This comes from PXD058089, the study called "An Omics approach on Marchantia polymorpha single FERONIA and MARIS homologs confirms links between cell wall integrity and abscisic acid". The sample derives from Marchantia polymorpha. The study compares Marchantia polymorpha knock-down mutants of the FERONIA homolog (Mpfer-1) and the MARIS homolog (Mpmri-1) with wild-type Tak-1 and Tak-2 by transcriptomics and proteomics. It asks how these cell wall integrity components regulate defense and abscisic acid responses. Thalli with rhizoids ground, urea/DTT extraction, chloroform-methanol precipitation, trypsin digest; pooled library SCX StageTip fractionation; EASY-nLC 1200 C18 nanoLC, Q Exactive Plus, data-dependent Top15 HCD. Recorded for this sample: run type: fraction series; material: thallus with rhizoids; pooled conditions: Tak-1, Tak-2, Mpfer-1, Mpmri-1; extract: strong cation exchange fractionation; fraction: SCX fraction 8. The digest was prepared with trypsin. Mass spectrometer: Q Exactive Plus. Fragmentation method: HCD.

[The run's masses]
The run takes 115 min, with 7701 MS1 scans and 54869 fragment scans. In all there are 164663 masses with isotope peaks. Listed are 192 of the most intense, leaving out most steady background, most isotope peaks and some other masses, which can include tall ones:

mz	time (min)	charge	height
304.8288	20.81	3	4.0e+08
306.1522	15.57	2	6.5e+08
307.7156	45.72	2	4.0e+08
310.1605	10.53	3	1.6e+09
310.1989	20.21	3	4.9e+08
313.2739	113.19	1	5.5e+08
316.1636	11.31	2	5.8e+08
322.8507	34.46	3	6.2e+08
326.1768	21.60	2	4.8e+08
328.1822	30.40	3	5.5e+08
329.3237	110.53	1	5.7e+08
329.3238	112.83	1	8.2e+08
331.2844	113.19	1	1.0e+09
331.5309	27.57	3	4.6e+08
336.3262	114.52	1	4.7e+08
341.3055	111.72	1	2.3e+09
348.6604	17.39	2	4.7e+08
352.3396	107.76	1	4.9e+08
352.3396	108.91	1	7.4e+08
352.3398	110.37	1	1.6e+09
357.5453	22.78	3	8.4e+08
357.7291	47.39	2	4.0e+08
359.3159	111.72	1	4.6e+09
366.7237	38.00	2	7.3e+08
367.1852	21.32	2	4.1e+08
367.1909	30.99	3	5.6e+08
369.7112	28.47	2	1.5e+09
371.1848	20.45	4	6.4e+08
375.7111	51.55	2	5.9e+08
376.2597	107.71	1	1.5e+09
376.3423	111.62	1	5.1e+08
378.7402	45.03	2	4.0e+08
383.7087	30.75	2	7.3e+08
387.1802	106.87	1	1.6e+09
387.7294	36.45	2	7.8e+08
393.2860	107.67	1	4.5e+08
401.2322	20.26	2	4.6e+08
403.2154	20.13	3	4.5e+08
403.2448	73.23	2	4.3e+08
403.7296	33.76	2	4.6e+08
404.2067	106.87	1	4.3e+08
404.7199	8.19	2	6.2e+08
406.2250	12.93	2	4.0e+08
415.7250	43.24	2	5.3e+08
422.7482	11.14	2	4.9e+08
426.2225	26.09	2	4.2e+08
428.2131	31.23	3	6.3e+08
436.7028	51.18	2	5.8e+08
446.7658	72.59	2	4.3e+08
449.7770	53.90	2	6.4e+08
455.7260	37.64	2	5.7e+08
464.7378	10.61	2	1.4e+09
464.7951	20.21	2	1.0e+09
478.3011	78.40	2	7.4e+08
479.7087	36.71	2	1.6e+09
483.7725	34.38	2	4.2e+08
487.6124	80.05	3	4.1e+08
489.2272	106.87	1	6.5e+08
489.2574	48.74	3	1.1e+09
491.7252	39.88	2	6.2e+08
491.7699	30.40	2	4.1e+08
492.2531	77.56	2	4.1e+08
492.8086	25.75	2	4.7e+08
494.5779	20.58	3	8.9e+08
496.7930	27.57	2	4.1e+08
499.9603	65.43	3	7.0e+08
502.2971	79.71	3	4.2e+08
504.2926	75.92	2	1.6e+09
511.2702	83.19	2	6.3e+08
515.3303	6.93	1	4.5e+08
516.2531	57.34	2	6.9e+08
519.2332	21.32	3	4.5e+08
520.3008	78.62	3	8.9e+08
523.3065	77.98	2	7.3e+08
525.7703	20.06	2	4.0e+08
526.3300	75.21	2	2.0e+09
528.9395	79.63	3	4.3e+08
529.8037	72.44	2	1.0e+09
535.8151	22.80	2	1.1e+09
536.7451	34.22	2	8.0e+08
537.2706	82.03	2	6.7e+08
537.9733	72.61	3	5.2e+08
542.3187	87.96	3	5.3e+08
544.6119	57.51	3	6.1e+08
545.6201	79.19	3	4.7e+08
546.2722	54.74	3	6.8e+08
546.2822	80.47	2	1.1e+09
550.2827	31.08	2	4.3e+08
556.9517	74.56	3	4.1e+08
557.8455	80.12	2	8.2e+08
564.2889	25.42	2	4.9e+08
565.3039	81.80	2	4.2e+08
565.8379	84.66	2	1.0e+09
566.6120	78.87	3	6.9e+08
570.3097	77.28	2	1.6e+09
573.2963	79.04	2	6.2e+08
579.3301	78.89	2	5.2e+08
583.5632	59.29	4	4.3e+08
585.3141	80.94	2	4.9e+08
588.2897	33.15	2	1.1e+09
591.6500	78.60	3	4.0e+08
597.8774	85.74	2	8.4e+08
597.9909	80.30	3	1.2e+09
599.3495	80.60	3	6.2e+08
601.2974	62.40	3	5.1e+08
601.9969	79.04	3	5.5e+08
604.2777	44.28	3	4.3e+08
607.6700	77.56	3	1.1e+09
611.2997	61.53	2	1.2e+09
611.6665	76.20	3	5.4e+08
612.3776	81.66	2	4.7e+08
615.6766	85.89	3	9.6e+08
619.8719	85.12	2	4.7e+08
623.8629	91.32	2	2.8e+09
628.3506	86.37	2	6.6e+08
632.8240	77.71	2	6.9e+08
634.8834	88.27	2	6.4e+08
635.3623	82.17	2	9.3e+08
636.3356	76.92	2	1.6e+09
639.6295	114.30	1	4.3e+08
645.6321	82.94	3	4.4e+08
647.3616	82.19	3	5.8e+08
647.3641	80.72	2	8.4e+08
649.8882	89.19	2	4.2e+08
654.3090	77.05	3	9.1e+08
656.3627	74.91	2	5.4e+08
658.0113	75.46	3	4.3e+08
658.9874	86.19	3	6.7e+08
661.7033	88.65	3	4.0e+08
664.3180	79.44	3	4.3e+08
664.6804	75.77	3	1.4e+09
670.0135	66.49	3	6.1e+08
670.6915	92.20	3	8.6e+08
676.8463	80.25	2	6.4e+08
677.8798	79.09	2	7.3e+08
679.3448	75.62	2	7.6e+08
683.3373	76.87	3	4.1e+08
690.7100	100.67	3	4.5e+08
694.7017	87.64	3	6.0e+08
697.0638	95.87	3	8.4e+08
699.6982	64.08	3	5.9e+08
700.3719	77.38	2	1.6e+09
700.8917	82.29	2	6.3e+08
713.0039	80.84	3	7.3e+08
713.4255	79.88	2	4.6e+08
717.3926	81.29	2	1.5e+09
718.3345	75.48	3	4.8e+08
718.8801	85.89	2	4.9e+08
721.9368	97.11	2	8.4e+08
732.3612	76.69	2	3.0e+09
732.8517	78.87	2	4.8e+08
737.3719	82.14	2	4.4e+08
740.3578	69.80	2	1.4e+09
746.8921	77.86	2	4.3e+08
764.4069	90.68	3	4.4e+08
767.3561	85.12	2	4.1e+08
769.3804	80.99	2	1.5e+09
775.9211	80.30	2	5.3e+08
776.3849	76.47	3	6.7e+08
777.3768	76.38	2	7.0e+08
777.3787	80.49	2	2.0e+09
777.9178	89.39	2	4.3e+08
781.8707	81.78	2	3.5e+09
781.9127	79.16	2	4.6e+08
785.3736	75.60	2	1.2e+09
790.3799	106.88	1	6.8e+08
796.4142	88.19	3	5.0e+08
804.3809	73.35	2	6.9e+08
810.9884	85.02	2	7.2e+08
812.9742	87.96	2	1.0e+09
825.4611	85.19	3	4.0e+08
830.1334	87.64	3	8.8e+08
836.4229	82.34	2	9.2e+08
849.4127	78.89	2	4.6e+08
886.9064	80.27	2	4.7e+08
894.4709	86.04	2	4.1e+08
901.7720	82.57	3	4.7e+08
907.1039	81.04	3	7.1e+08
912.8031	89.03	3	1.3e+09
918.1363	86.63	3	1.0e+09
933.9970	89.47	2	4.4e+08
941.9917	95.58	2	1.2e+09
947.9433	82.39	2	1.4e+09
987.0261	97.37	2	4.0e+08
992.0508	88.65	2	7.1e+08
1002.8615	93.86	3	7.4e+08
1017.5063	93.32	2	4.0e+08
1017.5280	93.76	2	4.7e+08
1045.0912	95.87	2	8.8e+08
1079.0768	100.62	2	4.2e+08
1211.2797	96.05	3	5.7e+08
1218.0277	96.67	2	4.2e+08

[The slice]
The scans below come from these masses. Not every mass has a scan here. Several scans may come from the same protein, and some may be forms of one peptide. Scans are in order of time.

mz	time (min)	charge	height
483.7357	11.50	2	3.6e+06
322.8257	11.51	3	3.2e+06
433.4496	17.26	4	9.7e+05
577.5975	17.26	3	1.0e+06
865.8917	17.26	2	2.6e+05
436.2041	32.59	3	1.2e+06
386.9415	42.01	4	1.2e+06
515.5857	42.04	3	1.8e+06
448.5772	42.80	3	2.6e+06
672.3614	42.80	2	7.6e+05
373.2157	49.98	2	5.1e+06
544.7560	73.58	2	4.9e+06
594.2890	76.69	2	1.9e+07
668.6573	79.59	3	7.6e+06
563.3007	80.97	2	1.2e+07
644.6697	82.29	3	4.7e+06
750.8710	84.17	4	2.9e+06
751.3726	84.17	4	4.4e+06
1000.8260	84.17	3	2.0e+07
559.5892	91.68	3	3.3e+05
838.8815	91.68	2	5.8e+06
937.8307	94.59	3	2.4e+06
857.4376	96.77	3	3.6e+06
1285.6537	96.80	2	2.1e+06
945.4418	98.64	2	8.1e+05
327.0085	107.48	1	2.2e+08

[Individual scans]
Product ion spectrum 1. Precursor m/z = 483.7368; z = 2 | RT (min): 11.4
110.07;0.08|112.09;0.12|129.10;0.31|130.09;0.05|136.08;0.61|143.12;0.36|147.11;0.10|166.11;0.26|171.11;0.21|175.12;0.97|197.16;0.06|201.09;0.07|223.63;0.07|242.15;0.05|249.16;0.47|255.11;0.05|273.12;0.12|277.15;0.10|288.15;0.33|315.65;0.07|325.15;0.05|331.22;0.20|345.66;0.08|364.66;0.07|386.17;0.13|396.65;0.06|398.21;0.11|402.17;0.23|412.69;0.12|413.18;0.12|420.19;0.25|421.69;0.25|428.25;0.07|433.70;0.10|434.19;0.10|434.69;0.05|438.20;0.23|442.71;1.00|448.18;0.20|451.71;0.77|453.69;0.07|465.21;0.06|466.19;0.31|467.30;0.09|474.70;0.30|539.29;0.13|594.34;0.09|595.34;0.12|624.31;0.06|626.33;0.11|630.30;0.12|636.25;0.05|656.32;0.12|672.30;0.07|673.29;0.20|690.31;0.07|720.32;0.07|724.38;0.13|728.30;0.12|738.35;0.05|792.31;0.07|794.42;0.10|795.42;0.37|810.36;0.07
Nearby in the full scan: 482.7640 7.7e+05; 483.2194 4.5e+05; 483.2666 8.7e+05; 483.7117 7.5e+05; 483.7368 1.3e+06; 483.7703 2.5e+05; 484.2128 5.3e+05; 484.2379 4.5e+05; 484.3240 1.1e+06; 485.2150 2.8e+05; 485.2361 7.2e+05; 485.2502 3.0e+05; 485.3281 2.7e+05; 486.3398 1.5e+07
Likeliest peptide: YIDEDRR - 0.85
Source protein: Vacuolar protein sorting-associated protein 11 homolog (Mp_3g04110, A0AAF6AX99)
Fragment ions: 112.09 -> imm. R-17 | 136.08 -> imm. Y | 175.12 -> y1 | 249.16 -> a2 | 277.15 -> b2 | 288.15 -> y4(2+) | 331.22 -> y2 | 345.66 -> y5(2+) | 636.25 -> b5 | 672.30 -> y5-18 | 673.29 -> y5-17 | 690.31 -> y5

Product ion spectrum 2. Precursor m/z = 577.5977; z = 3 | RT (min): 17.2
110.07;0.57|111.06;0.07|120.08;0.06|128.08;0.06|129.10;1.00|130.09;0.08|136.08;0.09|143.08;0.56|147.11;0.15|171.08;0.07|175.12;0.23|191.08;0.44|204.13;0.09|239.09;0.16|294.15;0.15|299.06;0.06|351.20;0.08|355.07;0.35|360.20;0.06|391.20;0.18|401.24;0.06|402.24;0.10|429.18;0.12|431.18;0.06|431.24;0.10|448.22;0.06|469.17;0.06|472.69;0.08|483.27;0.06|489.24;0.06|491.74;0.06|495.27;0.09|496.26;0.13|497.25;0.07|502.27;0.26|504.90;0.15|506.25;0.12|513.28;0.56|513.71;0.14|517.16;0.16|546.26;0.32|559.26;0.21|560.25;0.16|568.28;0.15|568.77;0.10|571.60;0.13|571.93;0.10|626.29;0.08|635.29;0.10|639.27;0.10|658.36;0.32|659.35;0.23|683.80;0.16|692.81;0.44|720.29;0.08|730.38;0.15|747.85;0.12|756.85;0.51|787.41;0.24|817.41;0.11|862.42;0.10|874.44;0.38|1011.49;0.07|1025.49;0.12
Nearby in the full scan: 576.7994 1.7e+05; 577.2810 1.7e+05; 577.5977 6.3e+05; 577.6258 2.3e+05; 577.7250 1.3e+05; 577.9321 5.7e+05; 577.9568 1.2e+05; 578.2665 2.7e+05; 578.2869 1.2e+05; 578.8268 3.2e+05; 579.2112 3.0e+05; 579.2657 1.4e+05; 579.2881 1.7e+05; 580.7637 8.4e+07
Likeliest peptide: SMKDEEHSEGVAQQR - 0.99
Source protein: Uncharacterized protein (AXG93_4010s1040, A0A176VI69)
Fragment ions: 110.07 -> imm. H | 175.12 -> y1 | 191.08 -> a2 | 429.18 -> b7(2+) | 431.24 -> y3 | 472.69 -> b8(2+) | 497.25 -> y9-18(2+) | 502.27 -> y4 | 504.90 -> y13(3+) | 506.25 -> y9(2+) | 571.60 -> precursor-18(3+) | 571.93 -> precursor-17(3+) | 626.29 -> y11-18(2+) | 635.29 -> y11(2+) | 658.36 -> y6 | 683.80 -> y12-18(2+) | 692.81 -> y12(2+) | 720.29 -> b6 | 747.85 -> y13-18(2+) | 756.85 -> y13(2+) | 787.41 -> y7 | 874.44 -> y8 | 1011.49 -> y9

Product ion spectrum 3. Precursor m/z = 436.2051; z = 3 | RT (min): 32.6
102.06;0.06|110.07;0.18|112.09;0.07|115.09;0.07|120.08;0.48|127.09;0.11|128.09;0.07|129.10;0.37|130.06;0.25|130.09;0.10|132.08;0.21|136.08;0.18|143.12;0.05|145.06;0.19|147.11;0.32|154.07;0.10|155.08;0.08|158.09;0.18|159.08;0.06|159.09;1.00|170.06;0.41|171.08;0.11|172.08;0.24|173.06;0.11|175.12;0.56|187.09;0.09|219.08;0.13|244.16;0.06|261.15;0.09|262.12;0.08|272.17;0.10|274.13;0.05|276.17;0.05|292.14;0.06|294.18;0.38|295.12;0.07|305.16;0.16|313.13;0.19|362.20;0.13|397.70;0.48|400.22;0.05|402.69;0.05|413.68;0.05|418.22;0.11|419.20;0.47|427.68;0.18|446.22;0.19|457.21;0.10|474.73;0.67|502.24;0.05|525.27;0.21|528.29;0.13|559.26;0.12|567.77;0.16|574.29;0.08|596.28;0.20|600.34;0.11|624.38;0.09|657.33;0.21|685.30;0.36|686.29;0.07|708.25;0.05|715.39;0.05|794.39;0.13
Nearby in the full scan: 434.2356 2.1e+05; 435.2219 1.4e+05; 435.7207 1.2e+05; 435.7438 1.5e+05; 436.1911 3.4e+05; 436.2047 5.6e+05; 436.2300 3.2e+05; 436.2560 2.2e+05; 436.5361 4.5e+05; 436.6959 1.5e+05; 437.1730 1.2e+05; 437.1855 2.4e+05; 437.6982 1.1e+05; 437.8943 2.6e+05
Likeliest peptide: N[+0.9840]GWGPHEQQPR - 0.90
Source protein: Vacuolar protein sorting-associated protein 11 homolog (Mp_3g04110, A0AAF6AX99)
Fragment ions: 102.06 -> imm. E | 110.07 -> imm. H | 112.09 -> imm. R-17 | 127.09 -> GP-28 internal | 145.06 -> a2 | 155.08 -> GP internal | 158.09 -> y1-17 | 159.09 -> imm. W | 173.06 -> b2 | 175.12 -> y1 | 272.17 -> y2 | 292.14 -> GPH internal | 397.70 -> y6(2+) | 400.22 -> y3 | 446.22 -> y7(2+) | 474.73 -> y8(2+) | 528.29 -> y4 | 559.26 -> y9-17(2+) | 567.77 -> y9(2+) | 596.28 -> y10(2+) | 657.33 -> y5 | 794.39 -> y6

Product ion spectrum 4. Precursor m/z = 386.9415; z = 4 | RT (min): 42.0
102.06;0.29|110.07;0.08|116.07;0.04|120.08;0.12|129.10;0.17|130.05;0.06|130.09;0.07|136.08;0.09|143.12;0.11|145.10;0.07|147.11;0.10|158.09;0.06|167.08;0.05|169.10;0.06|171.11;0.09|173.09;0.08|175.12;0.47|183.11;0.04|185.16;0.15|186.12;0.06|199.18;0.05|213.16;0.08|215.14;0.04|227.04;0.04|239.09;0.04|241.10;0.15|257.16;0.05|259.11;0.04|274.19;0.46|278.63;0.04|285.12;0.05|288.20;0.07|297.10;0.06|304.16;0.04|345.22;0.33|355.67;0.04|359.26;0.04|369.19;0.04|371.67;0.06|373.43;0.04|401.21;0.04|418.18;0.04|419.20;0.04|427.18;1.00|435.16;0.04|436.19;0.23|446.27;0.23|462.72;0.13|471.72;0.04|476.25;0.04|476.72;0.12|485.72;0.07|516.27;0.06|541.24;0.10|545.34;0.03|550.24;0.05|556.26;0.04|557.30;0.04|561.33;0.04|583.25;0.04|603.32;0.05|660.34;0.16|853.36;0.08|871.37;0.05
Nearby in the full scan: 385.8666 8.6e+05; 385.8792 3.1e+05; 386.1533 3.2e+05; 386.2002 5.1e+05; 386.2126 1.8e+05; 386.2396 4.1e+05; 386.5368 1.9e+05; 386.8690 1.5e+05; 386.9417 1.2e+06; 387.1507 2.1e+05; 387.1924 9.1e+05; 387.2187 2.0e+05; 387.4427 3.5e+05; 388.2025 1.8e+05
Likeliest peptide: EGEHRFDVETAVR - 0.99
Source protein: Vacuolar protein sorting-associated protein 11 homolog (Mp_3g04110, A0AAF6AX99)
Fragment ions: 102.06 -> a1 | 110.07 -> imm. H | 120.08 -> imm. F | 143.12 -> AV-28 internal | 145.10 -> TA-28 internal | 158.09 -> y1-17 | 171.11 -> AV internal | 173.09 -> TA internal | 175.12 -> y1 | 257.16 -> y2-17 | 274.19 -> y2 | 345.22 -> y3 | 419.20 -> RFD internal | 427.18 -> b7-18(2+) | 435.16 -> b4-18 | 436.19 -> b7(2+) | 446.27 -> y4 | 476.72 -> b8-18(2+) | 485.72 -> b8(2+) | 541.24 -> b9-18(2+) | 550.24 -> b9(2+) | 556.26 -> HRFD internal | 557.30 -> y5-18 | 853.36 -> b7-18 | 871.37 -> b7

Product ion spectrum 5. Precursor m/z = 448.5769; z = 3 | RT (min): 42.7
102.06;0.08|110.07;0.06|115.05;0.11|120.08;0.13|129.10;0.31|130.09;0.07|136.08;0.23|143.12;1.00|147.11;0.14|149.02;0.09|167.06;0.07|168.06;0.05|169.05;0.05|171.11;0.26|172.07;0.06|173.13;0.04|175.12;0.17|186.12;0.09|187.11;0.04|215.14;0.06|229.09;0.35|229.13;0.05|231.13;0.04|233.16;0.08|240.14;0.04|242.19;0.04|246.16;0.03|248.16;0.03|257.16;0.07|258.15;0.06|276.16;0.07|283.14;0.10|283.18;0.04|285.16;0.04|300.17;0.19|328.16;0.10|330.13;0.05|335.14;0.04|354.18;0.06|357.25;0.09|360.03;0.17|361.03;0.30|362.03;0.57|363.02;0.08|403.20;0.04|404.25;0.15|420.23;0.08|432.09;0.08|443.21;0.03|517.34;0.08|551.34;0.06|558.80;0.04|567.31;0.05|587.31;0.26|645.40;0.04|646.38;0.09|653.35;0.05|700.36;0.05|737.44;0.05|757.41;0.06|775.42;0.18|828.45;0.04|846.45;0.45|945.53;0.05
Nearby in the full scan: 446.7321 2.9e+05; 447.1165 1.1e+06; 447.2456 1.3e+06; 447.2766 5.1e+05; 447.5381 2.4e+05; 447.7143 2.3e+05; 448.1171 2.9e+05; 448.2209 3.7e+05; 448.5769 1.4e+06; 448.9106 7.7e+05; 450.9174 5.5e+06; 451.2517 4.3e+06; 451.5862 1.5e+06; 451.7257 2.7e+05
Likeliest peptide: AVGGNVAEELKEK - 0.99
Source protein: Vacuolar protein sorting-associated protein 11 homolog (Mp_3g04110, A0AAF6AX99)
Fragment ions: 102.06 -> imm. E | 129.10 -> y1-18 | 130.09 -> y1-17 | 143.12 -> a2 | 147.11 -> y1 | 171.11 -> b2 | 229.09 -> GGN internal | 257.16 -> a4 | 258.15 -> y2-18 | 276.16 -> y2 | 285.16 -> b4 | 328.16 -> VGGN internal | 330.13 -> AEE internal | 404.25 -> y3 | 443.21 -> AEEL internal | 517.34 -> y4 | 558.80 -> y10(2+) | 587.31 -> y11(2+) | 646.38 -> y5 | 757.41 -> y6-18 | 775.42 -> y6 | 828.45 -> y7-18 | 846.45 -> y7 | 945.53 -> y8

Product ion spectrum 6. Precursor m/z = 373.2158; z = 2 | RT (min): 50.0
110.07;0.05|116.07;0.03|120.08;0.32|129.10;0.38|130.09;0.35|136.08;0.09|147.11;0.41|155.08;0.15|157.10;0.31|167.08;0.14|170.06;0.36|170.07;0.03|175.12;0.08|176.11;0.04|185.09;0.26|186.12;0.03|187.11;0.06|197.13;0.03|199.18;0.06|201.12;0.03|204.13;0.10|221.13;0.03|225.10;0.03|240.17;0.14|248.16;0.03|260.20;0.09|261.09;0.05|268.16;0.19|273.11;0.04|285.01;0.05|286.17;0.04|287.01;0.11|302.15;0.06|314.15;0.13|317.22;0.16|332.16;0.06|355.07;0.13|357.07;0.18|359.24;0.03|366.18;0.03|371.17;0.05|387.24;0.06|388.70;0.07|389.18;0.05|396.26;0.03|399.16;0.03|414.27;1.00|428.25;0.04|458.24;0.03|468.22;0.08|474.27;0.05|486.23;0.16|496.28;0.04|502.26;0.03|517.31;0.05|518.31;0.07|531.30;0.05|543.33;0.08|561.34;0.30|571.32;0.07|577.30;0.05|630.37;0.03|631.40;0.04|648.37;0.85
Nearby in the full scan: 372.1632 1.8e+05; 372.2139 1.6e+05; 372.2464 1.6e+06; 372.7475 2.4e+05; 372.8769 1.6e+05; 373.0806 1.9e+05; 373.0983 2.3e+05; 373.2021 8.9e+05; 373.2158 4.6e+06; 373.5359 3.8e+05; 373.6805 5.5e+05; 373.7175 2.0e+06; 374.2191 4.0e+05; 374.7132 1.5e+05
Likeliest peptide: PSFPGIK - 0.99
Source protein: Lipoyl-binding domain-containing protein (AXG93_1335s1120, A0A176W7L6)
Fragment ions: 120.08 -> imm. F | 129.10 -> y1-18 | 130.09 -> y1-17 | 147.11 -> y1 | 155.08 -> PG internal | 157.10 -> a2 | 167.08 -> b2-18 | 185.09 -> b2 | 260.20 -> y2 | 268.16 -> PGI internal | 302.15 -> FPG internal | 314.15 -> b3-18 | 317.22 -> y3 | 332.16 -> b3 | 389.18 -> SFPG internal | 396.26 -> y4-18 | 414.27 -> y4 | 458.24 -> a5 | 468.22 -> b5-18 | 486.23 -> b5 | 561.34 -> y5 | 648.37 -> y6

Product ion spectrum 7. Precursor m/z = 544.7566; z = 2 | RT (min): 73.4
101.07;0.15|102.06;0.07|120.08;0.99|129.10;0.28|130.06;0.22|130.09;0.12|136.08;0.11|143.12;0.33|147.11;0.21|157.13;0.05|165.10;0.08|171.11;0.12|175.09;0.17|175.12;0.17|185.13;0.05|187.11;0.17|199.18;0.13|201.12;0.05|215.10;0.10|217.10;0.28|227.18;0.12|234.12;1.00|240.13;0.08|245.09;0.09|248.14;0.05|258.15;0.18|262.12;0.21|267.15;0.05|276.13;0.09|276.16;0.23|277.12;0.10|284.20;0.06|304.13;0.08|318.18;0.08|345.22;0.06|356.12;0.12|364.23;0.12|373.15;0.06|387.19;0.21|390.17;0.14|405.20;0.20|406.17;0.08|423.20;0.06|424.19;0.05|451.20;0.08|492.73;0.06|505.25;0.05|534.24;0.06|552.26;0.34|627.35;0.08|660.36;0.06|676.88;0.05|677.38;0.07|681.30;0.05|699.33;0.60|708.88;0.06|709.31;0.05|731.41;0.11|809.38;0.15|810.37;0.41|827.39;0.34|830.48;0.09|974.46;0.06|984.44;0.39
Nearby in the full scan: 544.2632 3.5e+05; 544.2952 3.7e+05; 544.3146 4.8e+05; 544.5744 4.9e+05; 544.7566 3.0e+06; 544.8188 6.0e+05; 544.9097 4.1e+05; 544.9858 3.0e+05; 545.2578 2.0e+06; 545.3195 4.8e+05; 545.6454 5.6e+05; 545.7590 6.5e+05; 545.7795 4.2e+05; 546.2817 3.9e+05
Likeliest peptide: NFQFFEEK - 0.99
Source protein: Vacuolar protein sorting-associated protein 11 homolog (Mp_3g04110, A0AAF6AX99)
Fragment ions: 101.07 -> imm. Q | 102.06 -> imm. E | 120.08 -> imm. F | 129.10 -> y1-18 | 130.09 -> y1-17 | 147.11 -> y1 | 234.12 -> a2 | 245.09 -> b2-17 | 248.14 -> FQ-28 internal | 258.15 -> y2-18 | 262.12 -> b2 | 276.13 -> FQ internal | 276.16 -> y2 | 277.12 -> FE internal | 373.15 -> b3-17 | 387.19 -> y3-18 | 390.17 -> b3 | 405.20 -> y3 | 423.20 -> FQF internal | 424.19 -> FFE internal | 552.26 -> y4 | 699.33 -> y5 | 809.38 -> y6-18 | 810.37 -> y6-17 | 827.39 -> y6 | 974.46 -> y7

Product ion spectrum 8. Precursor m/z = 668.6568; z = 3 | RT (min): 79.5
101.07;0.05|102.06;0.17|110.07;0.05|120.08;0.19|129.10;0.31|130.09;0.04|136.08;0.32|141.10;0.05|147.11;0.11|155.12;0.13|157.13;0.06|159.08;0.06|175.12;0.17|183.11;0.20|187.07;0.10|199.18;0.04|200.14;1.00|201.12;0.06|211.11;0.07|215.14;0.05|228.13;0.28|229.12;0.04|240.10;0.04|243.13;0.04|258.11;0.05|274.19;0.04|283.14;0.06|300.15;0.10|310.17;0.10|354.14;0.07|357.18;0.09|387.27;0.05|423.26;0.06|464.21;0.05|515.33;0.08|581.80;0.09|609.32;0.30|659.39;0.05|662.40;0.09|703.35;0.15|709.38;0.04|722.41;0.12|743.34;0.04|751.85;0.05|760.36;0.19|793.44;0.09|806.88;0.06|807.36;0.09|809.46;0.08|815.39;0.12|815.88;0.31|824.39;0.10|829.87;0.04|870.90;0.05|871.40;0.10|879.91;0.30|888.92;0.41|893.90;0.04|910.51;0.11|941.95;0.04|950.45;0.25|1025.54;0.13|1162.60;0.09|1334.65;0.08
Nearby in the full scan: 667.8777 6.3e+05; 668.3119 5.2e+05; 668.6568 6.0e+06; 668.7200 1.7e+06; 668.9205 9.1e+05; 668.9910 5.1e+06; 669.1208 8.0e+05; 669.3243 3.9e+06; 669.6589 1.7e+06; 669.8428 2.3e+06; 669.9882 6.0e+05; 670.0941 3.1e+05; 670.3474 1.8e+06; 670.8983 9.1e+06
Likeliest peptide: NLEQNAGDHDTFFQLVR - 0.99
Source protein: Vacuolar protein sorting-associated protein 11 homolog (Mp_3g04110, A0AAF6AX99)
Fragment ions: 101.07 -> imm. Q | 102.06 -> imm. E | 110.07 -> imm. H | 120.08 -> imm. F | 175.12 -> y1 | 200.14 -> a2 | 211.11 -> b2-17 | 215.14 -> LE-28 internal | 228.13 -> b2 | 240.10 -> EQ-18 internal | 243.13 -> LE internal | 258.11 -> EQ internal | 274.19 -> y2 | 354.14 -> HDT internal | 357.18 -> b3 | 387.27 -> y3 | 515.33 -> y4 | 581.80 -> y9(2+) | 662.40 -> y5 | 703.35 -> y12(2+) | 751.85 -> y13-17(2+) | 760.36 -> y13(2+) | 809.46 -> y6 | 815.39 -> y14-18(2+) | 815.88 -> y14-17(2+) | 824.39 -> y14(2+) | 879.91 -> y15-18(2+) | 888.92 -> y15(2+) | 910.51 -> y7 | 1025.54 -> y8 | 1162.60 -> y9 | 1334.65 -> y11

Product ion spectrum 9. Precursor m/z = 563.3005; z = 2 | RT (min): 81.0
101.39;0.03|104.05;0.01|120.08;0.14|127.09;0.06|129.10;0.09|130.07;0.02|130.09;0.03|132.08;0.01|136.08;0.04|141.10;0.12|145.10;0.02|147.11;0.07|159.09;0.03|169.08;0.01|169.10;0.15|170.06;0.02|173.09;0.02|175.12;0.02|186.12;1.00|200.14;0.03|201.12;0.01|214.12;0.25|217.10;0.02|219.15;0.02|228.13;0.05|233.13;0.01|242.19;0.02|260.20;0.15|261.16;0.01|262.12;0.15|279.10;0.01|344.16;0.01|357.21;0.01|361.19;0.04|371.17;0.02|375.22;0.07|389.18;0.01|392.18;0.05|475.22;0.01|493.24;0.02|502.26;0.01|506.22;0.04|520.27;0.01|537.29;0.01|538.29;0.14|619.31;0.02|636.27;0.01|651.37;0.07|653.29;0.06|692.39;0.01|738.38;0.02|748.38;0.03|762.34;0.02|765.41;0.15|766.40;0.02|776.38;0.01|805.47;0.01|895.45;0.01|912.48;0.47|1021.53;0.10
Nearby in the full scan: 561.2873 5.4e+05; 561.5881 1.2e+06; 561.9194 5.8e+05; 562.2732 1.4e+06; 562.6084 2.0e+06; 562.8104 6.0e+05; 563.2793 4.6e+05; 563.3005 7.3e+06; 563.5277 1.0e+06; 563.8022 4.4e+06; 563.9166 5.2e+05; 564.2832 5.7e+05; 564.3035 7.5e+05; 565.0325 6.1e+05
Likeliest peptide: NVFNIYDLK - 0.99
Source protein: Vacuolar protein sorting-associated protein 11 homolog (Mp_3g04110, A0AAF6AX99)
Fragment ions: 120.08 -> imm. F | 129.10 -> y1-18 | 130.09 -> y1-17 | 136.08 -> imm. Y | 147.11 -> y1 | 186.12 -> a2 | 200.14 -> NI-28 internal | 214.12 -> b2 | 228.13 -> NI internal | 242.19 -> y2-18 | 260.20 -> y2 | 262.12 -> FN internal | 279.10 -> YD internal | 344.16 -> b3-17 | 357.21 -> y3-18 | 361.19 -> b3 | 375.22 -> y3 | 392.18 -> IYD internal | 506.22 -> NIYD internal | 520.27 -> y4-18 | 538.29 -> y4 | 651.37 -> y5 | 748.38 -> y6-17 | 765.41 -> y6 | 895.45 -> y7-17 | 912.48 -> y7

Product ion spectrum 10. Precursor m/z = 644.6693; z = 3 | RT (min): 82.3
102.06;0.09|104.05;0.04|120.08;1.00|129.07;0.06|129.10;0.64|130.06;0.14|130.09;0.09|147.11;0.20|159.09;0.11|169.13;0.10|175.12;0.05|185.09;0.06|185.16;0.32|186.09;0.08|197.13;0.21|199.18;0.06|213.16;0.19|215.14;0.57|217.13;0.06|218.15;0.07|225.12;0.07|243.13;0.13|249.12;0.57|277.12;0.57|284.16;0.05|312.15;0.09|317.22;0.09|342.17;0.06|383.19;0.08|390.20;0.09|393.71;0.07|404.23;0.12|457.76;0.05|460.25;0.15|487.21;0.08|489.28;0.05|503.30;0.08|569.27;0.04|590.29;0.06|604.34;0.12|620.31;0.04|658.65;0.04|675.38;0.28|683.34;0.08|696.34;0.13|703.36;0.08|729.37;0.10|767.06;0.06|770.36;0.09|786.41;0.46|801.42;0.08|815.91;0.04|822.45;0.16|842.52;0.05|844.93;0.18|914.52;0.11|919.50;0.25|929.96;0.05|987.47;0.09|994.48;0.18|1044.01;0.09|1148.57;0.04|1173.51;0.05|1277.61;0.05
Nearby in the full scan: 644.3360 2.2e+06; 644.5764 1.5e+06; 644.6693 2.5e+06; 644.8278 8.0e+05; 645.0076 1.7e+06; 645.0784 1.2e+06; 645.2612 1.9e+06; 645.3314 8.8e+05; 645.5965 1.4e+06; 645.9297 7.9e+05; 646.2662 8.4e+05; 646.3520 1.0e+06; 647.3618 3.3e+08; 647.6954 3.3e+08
Likeliest peptide: EISPVKENDPFATWGLK picked at isotope +1 - 0.99
Source protein: Vacuolar protein sorting-associated protein 11 homolog (Mp_3g04110, A0AAF6AX99)
Fragment ions: 102.06 -> a1 | 120.08 -> imm. F | 129.10 -> y1-18 | 130.09 -> y1-17 | 147.11 -> y1 | 159.09 -> imm. W | 169.13 -> PV-28 internal | 185.09 -> SP internal | 197.13 -> PV internal | 215.14 -> a2 | 225.12 -> b2-18 | 243.13 -> b2 | 284.16 -> SPV internal | 312.15 -> b3-18 | 317.22 -> y3 | 460.25 -> y8(2+) | 487.21 -> KEND internal | 503.30 -> y4 | 604.34 -> y5 | 675.38 -> y6 | 683.34 -> PVKEND internal | 703.36 -> y12(2+) | 801.42 -> y14(2+) | 822.45 -> y7 | 844.93 -> y15(2+) | 919.50 -> y8 | 994.48 -> b9-18 | 1148.57 -> y10 | 1277.61 -> y11

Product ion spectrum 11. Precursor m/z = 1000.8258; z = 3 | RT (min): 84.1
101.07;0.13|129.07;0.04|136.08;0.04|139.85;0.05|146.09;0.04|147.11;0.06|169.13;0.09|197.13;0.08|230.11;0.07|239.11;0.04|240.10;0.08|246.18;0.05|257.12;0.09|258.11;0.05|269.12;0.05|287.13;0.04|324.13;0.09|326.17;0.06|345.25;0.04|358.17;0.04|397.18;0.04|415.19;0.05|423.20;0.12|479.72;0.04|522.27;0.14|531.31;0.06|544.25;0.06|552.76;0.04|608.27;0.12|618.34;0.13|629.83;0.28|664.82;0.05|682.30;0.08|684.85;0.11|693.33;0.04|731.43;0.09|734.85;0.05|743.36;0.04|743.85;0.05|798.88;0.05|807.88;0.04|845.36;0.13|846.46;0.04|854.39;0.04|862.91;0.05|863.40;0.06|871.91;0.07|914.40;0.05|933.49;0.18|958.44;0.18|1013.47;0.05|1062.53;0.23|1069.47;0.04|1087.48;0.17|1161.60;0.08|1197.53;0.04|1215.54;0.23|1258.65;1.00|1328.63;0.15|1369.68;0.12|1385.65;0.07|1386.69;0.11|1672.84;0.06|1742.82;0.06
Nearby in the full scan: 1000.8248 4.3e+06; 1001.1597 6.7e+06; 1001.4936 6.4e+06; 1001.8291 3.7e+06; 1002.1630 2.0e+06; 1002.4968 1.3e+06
Likeliest peptide: EGHVVC[+57.0215]YLEQLGTQQPVESDISGEVVK - 0.95
Source protein: Lipoyl-binding domain-containing protein (AXG93_1335s1120, A0A176W7L6)
Fragment ions: 101.07 -> imm. Q | 136.08 -> imm. Y | 147.11 -> y1 | 169.13 -> PV-28 internal | 197.13 -> PV internal | 230.11 -> TQ internal | 240.10 -> EQ-18 internal | 246.18 -> y2 | 257.12 -> QQ internal | 258.11 -> EQ internal | 269.12 -> GTQ-18 internal | 287.13 -> GTQ internal | 324.13 -> b3 | 326.17 -> PVE internal | 345.25 -> y3 | 358.17 -> TQQ internal | 415.19 -> GTQQ internal | 423.20 -> b4 | 479.72 -> b8(2+) | 522.27 -> b5 | 531.31 -> y5 | 544.25 -> b9(2+) | 608.27 -> b10(2+) | 618.34 -> y6 | 629.83 -> y12(2+) | 664.82 -> b11(2+) | 682.30 -> b6 | 684.85 -> y13-18(2+) | 693.33 -> b12(2+) | 731.43 -> y7 | 734.85 -> b13-18(2+) | 743.85 -> b13(2+) | 798.88 -> b14-18(2+) | 807.88 -> b14(2+) | 845.36 -> b7 | 846.46 -> y8 | 862.91 -> b15-18(2+) | 863.40 -> b15-17(2+) | 871.91 -> b15(2+) | 933.49 -> y9 | 958.44 -> b8 | 1062.53 -> y10 | 1069.47 -> b9-18 | 1087.48 -> b9 | 1161.60 -> y11 | 1197.53 -> b10-18 | 1215.54 -> b10 | 1258.65 -> y12 | 1328.63 -> b11 | 1369.68 -> y13-17 | 1385.65 -> b12 | 1672.84 -> y16 | 1742.82 -> b15

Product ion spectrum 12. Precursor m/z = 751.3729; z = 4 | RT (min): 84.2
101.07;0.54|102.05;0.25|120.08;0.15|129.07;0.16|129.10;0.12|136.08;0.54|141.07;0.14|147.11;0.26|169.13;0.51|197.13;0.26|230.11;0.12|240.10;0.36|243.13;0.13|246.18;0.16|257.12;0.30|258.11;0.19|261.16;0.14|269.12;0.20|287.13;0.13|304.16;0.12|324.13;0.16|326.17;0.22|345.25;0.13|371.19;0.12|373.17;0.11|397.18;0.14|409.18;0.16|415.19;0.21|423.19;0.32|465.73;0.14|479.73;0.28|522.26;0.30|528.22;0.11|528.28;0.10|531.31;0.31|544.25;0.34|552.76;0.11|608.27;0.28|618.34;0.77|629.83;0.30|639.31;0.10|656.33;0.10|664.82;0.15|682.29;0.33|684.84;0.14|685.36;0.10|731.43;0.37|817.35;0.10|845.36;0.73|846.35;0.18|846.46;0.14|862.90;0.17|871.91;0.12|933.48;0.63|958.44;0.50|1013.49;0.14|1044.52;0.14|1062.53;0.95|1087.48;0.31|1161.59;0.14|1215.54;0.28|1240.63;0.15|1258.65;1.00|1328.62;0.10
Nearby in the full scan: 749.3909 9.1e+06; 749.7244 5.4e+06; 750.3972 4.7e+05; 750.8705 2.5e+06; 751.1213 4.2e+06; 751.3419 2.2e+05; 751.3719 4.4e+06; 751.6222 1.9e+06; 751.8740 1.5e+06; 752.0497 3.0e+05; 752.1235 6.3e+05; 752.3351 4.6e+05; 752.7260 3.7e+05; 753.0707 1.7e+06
Likeliest peptide: EGHVVC[+57.0215]YLEQLGTQQPVESDISGEVVK picked at isotope +2 - 0.95; alternatively GEHVVC[+57.0215]YLEQLGTQQPVESDISGEVVK picked at isotope +2 - 0.05
Source protein: Lipoyl-binding domain-containing protein (AXG93_1335s1120, A0A176W7L6)
Fragment ions for the leading candidate: 101.07 -> imm. Q | 102.05 -> a1 | 129.10 -> y1-18 | 136.08 -> imm. Y | 147.11 -> y1 | 169.13 -> PV-28 internal | 197.13 -> PV internal | 230.11 -> TQ internal | 240.10 -> EQ-18 internal | 243.13 -> LE internal | 246.18 -> y2 | 257.12 -> QQ internal | 258.11 -> EQ internal | 269.12 -> GTQ-18 internal | 287.13 -> GTQ internal | 324.13 -> b3 | 326.17 -> PVE internal | 345.25 -> y3 | 371.19 -> LEQ internal | 373.17 -> DISG internal | 415.19 -> GTQQ internal | 479.73 -> b8(2+) | 522.26 -> b5 | 528.22 -> PVESD internal | 531.31 -> y5 | 544.25 -> b9(2+) | 608.27 -> b10(2+) | 618.34 -> y6 | 629.83 -> y12(2+) | 664.82 -> b11(2+) | 682.29 -> b6 | 684.84 -> y13-18(2+) | 731.43 -> y7 | 845.36 -> b7 | 862.90 -> b15-18(2+) | 871.91 -> b15(2+) | 933.48 -> y9 | 958.44 -> b8 | 1044.52 -> y10-18 | 1062.53 -> y10 | 1087.48 -> b9 | 1161.59 -> y11 | 1215.54 -> b10 | 1240.63 -> y12-18 | 1258.65 -> y12 | 1328.62 -> b11

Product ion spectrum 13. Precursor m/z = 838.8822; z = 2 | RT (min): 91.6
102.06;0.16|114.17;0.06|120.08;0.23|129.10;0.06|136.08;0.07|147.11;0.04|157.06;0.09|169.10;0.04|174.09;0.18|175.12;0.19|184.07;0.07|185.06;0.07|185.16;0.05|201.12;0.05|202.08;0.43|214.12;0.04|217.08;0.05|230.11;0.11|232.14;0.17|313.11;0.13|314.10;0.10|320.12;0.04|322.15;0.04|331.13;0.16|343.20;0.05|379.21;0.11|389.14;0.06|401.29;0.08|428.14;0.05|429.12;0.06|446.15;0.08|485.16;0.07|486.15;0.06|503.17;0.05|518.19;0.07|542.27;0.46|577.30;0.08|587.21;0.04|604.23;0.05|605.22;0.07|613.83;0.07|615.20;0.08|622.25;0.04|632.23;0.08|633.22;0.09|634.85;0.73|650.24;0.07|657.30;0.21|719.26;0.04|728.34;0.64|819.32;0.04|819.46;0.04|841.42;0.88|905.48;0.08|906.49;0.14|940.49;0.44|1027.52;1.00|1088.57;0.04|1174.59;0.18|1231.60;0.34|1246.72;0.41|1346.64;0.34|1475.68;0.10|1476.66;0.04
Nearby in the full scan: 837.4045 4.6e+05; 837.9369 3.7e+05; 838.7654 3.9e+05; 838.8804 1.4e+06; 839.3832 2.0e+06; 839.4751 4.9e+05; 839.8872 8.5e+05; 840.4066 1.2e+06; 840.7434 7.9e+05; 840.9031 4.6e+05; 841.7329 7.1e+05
Likeliest peptide: NSEDGFSVIADYFGR - 0.99
Source protein: Vacuolar protein sorting-associated protein 11 homolog (Mp_3g04110, A0AAF6AX99)
Fragment ions: 102.06 -> imm. E | 120.08 -> imm. F | 136.08 -> imm. Y | 174.09 -> a2 | 175.12 -> y1 | 184.07 -> b2-18 | 185.06 -> b2-17 | 202.08 -> b2 | 217.08 -> SE internal | 232.14 -> y2 | 313.11 -> b3-18 | 314.10 -> b3-17 | 320.12 -> DGF internal | 331.13 -> b3 | 379.21 -> y3 | 428.14 -> b4-18 | 429.12 -> b4-17 | 446.15 -> b4 | 485.16 -> b5-18 | 486.15 -> b5-17 | 503.17 -> b5 | 542.27 -> y4 | 622.25 -> a6 | 632.23 -> b6-18 | 633.22 -> b6-17 | 650.24 -> b6 | 657.30 -> y5 | 719.26 -> b7-18 | 728.34 -> y6 | 819.32 -> b8-17 | 841.42 -> y7 | 940.49 -> y8 | 1027.52 -> y9 | 1174.59 -> y10 | 1231.60 -> y11 | 1346.64 -> y12 | 1475.68 -> y13

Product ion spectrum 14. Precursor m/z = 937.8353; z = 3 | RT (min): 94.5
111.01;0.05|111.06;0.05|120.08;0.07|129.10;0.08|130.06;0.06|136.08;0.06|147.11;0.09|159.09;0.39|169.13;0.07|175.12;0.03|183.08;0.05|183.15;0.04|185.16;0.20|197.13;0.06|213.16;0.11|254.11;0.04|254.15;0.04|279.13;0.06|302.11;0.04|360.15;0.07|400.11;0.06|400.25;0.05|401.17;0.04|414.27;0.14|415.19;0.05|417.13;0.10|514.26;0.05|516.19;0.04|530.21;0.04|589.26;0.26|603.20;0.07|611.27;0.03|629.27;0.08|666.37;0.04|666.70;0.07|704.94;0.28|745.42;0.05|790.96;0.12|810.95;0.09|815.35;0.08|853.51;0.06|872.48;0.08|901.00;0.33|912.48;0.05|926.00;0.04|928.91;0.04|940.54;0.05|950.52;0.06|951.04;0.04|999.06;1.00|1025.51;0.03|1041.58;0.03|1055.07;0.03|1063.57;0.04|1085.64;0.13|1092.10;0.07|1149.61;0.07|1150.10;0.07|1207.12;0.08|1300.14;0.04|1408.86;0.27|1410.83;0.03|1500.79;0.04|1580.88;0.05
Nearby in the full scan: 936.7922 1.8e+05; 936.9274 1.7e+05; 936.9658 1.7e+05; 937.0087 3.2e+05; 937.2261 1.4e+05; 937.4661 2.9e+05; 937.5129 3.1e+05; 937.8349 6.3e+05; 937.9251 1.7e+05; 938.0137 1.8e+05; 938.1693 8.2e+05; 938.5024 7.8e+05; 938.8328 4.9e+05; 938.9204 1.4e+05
Likeliest peptide: VLWDDGEPVGYGDPLIAIRPSFPGIK - 0.90
Source protein: Lipoyl-binding domain-containing protein (AXG93_1335s1120, A0A176W7L6)
Fragment ions: 120.08 -> imm. F | 129.10 -> y1-18 | 136.08 -> imm. Y | 147.11 -> y1 | 159.09 -> imm. W | 169.13 -> PV-28 internal | 185.16 -> a2 | 197.13 -> PV internal | 213.16 -> b2 | 254.15 -> PVG internal | 414.27 -> y4 | 415.19 -> LWD internal | 514.26 -> b4 | 589.26 -> PVGYGD internal | 704.94 -> y13(2+) | 745.42 -> y7 | 790.96 -> y15(2+) | 815.35 -> b7 | 872.48 -> y16(2+) | 901.00 -> y17(2+) | 950.52 -> y18(2+) | 999.06 -> y19(2+) | 1025.51 -> b19-17(2+) | 1055.07 -> y20-17(2+) | 1063.57 -> y20(2+) | 1085.64 -> y10 | 1092.10 -> y21(2+) | 1149.61 -> y22(2+) | 1207.12 -> y23(2+) | 1300.14 -> y24(2+) | 1408.86 -> y13

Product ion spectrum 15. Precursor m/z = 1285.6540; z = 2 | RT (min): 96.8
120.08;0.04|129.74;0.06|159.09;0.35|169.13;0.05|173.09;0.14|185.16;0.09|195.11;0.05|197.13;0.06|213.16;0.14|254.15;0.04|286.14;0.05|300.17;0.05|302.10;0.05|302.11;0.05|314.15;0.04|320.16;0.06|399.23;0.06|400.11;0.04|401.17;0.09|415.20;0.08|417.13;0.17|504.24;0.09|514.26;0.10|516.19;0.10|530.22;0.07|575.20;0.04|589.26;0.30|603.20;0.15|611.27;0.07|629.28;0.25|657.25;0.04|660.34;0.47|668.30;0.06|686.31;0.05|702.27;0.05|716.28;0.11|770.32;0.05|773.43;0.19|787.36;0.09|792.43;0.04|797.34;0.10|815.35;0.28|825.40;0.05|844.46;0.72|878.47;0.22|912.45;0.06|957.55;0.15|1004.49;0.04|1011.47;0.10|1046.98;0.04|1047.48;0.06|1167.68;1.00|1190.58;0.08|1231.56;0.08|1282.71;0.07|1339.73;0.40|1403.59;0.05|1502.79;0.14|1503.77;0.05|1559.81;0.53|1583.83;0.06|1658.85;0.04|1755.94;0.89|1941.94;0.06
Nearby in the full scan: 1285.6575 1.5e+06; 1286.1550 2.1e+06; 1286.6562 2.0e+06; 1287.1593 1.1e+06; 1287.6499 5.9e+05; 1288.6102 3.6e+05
Compared with scan 14, the neutral mass is about 241.19 Da lighter. Recurring here: scan 14's b2, b4 and b7. Shifted by that mass, divided by the ion's charge: that scan's y10 to 844.46 (y8 here), y13 to 1167.68 (y11 here), y19(2+) to 878.47 (y17(2+) here).
Likeliest peptide: VLWDDGEPVGYGDPLIAIRPSFPG - 0.99
Source protein: Lipoyl-binding domain-containing protein (AXG93_1335s1120, A0A176W7L6)
Fragment ions: 120.08 -> imm. F | 159.09 -> imm. W | 169.13 -> PV-28 internal | 173.09 -> y2 | 185.16 -> a2 | 197.13 -> PV internal | 213.16 -> b2 | 254.15 -> PVG internal | 300.17 -> LW internal | 302.10 -> DGE internal | 302.11 -> WD internal | 320.16 -> y3 | 399.23 -> b3 | 415.20 -> LWD internal | 504.24 -> y5 | 514.26 -> b4 | 589.26 -> PVGYGD internal | 611.27 -> b5-18 | 660.34 -> y6 | 668.30 -> b6-18 | 686.31 -> b6 | 773.43 -> y7 | 787.36 -> a7 | 797.34 -> b7-18 | 815.35 -> b7 | 844.46 -> y8 | 878.47 -> y17(2+) | 957.55 -> y9 | 1011.47 -> b9 | 1167.68 -> y11 | 1231.56 -> b11 | 1282.71 -> y12 | 1339.73 -> y13 | 1502.79 -> y14 | 1559.81 -> y15 | 1755.94 -> y17

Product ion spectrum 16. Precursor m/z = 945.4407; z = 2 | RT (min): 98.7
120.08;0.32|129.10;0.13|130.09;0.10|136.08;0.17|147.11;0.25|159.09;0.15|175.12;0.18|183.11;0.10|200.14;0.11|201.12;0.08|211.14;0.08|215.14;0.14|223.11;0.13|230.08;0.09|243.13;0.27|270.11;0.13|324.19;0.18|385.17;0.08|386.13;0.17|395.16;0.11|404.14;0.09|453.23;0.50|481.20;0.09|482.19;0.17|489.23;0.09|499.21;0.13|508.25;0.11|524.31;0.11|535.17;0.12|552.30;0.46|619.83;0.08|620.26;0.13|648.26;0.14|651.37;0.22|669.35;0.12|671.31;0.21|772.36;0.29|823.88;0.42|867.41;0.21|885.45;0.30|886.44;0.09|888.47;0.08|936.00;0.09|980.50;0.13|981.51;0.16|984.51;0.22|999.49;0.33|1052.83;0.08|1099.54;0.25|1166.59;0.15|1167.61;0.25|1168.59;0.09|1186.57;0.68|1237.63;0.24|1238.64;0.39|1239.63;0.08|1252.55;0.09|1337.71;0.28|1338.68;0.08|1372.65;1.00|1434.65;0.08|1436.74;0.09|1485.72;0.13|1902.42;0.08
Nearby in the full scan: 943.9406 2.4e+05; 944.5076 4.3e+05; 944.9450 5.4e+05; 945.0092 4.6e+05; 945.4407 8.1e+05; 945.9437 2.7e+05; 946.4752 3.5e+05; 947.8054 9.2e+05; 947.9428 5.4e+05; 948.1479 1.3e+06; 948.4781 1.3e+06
Likeliest peptide: GGDSSIWSDVLTYFGER picked at isotope +1 - 0.99
Source protein: Vacuolar protein sorting-associated protein 11 homolog (Mp_3g04110, A0AAF6AX99)
Fragment ions: 120.08 -> imm. F | 136.08 -> imm. Y | 159.09 -> imm. W | 175.12 -> y1 | 230.08 -> b3 | 386.13 -> b5-18 | 404.14 -> b5 | 499.21 -> b6-18 | 508.25 -> y4 | 671.31 -> y5 | 772.36 -> y6 | 885.45 -> y7 | 984.51 -> y8 | 1099.54 -> y9 | 1186.57 -> y10 | 1372.65 -> y11 | 1485.72 -> y12

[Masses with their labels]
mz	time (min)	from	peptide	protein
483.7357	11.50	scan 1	YIDEDRR	Vacuolar protein sorting-associated protein 11 homolog (A0AAF6AX99)
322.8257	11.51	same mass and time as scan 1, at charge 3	YIDEDRR	Vacuolar protein sorting-associated protein 11 homolog (A0AAF6AX99)
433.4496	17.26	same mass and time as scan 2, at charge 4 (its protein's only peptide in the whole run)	SMKDEEHSEGVAQQR	Uncharacterized protein (A0A176VI69) (rests on one peptide)
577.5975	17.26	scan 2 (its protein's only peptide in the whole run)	SMKDEEHSEGVAQQR	Uncharacterized protein (A0A176VI69) (rests on one peptide)
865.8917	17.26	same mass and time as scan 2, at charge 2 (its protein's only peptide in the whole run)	SMKDEEHSEGVAQQR	Uncharacterized protein (A0A176VI69) (rests on one peptide)
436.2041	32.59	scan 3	N[+0.9840]GWGPHEQQPR	Vacuolar protein sorting-associated protein 11 homolog (A0AAF6AX99)
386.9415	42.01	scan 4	EGEHRFDVETAVR	Vacuolar protein sorting-associated protein 11 homolog (A0AAF6AX99)
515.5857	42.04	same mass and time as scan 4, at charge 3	EGEHRFDVETAVR	Vacuolar protein sorting-associated protein 11 homolog (A0AAF6AX99)
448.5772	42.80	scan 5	AVGGNVAEELKEK	Vacuolar protein sorting-associated protein 11 homolog (A0AAF6AX99)
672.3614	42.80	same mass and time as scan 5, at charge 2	AVGGNVAEELKEK	Vacuolar protein sorting-associated protein 11 homolog (A0AAF6AX99)
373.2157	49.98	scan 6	PSFPGIK	Lipoyl-binding domain-containing protein (A0A176W7L6)
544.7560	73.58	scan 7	NFQFFEEK	Vacuolar protein sorting-associated protein 11 homolog (A0AAF6AX99)
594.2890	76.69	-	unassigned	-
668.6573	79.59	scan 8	NLEQNAGDHDTFFQLVR	Vacuolar protein sorting-associated protein 11 homolog (A0AAF6AX99)
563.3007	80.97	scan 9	NVFNIYDLK	Vacuolar protein sorting-associated protein 11 homolog (A0AAF6AX99)
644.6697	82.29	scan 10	EISPVKENDPFATWGLK picked at isotope +1	Vacuolar protein sorting-associated protein 11 homolog (A0AAF6AX99)
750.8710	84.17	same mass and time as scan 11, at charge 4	EGHVVC[+57.0215]YLEQLGTQQPVESDISGEVVK	Lipoyl-binding domain-containing protein (A0A176W7L6)
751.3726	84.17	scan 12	EGHVVC[+57.0215]YLEQLGTQQPVESDISGEVVK picked at isotope +2	Lipoyl-binding domain-containing protein (A0A176W7L6)
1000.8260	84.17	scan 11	EGHVVC[+57.0215]YLEQLGTQQPVESDISGEVVK	Lipoyl-binding domain-containing protein (A0A176W7L6)
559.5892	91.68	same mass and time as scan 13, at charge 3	NSEDGFSVIADYFGR	Vacuolar protein sorting-associated protein 11 homolog (A0AAF6AX99)
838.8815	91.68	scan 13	NSEDGFSVIADYFGR	Vacuolar protein sorting-associated protein 11 homolog (A0AAF6AX99)
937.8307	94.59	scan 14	VLWDDGEPVGYGDPLIAIRPSFPGIK	Lipoyl-binding domain-containing protein (A0A176W7L6)
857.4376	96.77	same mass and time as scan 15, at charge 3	VLWDDGEPVGYGDPLIAIRPSFPG	Lipoyl-binding domain-containing protein (A0A176W7L6)
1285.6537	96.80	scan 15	VLWDDGEPVGYGDPLIAIRPSFPG	Lipoyl-binding domain-containing protein (A0A176W7L6)
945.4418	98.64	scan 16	GGDSSIWSDVLTYFGER picked at isotope +1	Vacuolar protein sorting-associated protein 11 homolog (A0AAF6AX99)
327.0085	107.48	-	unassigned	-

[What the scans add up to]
- Scans 1, 3, 4, 5, 7, 8, 9, 10, 13 and 16: 10 peptides of Vacuolar protein sorting-associated protein 11 homolog (Mp_3g04110, A0AAF6AX99). These scans cover residues 6-26, 291-299, 463-475, 649-665, 717-727, 785-801, 856-862 and 941-972 of its 998 residues.
- Scans 6, 11, 12, 14 and 15: 4 peptides of Lipoyl-binding domain-containing protein (AXG93_1335s1120, A0A176W7L6). These scans cover residues 246-298 of its 301 residues.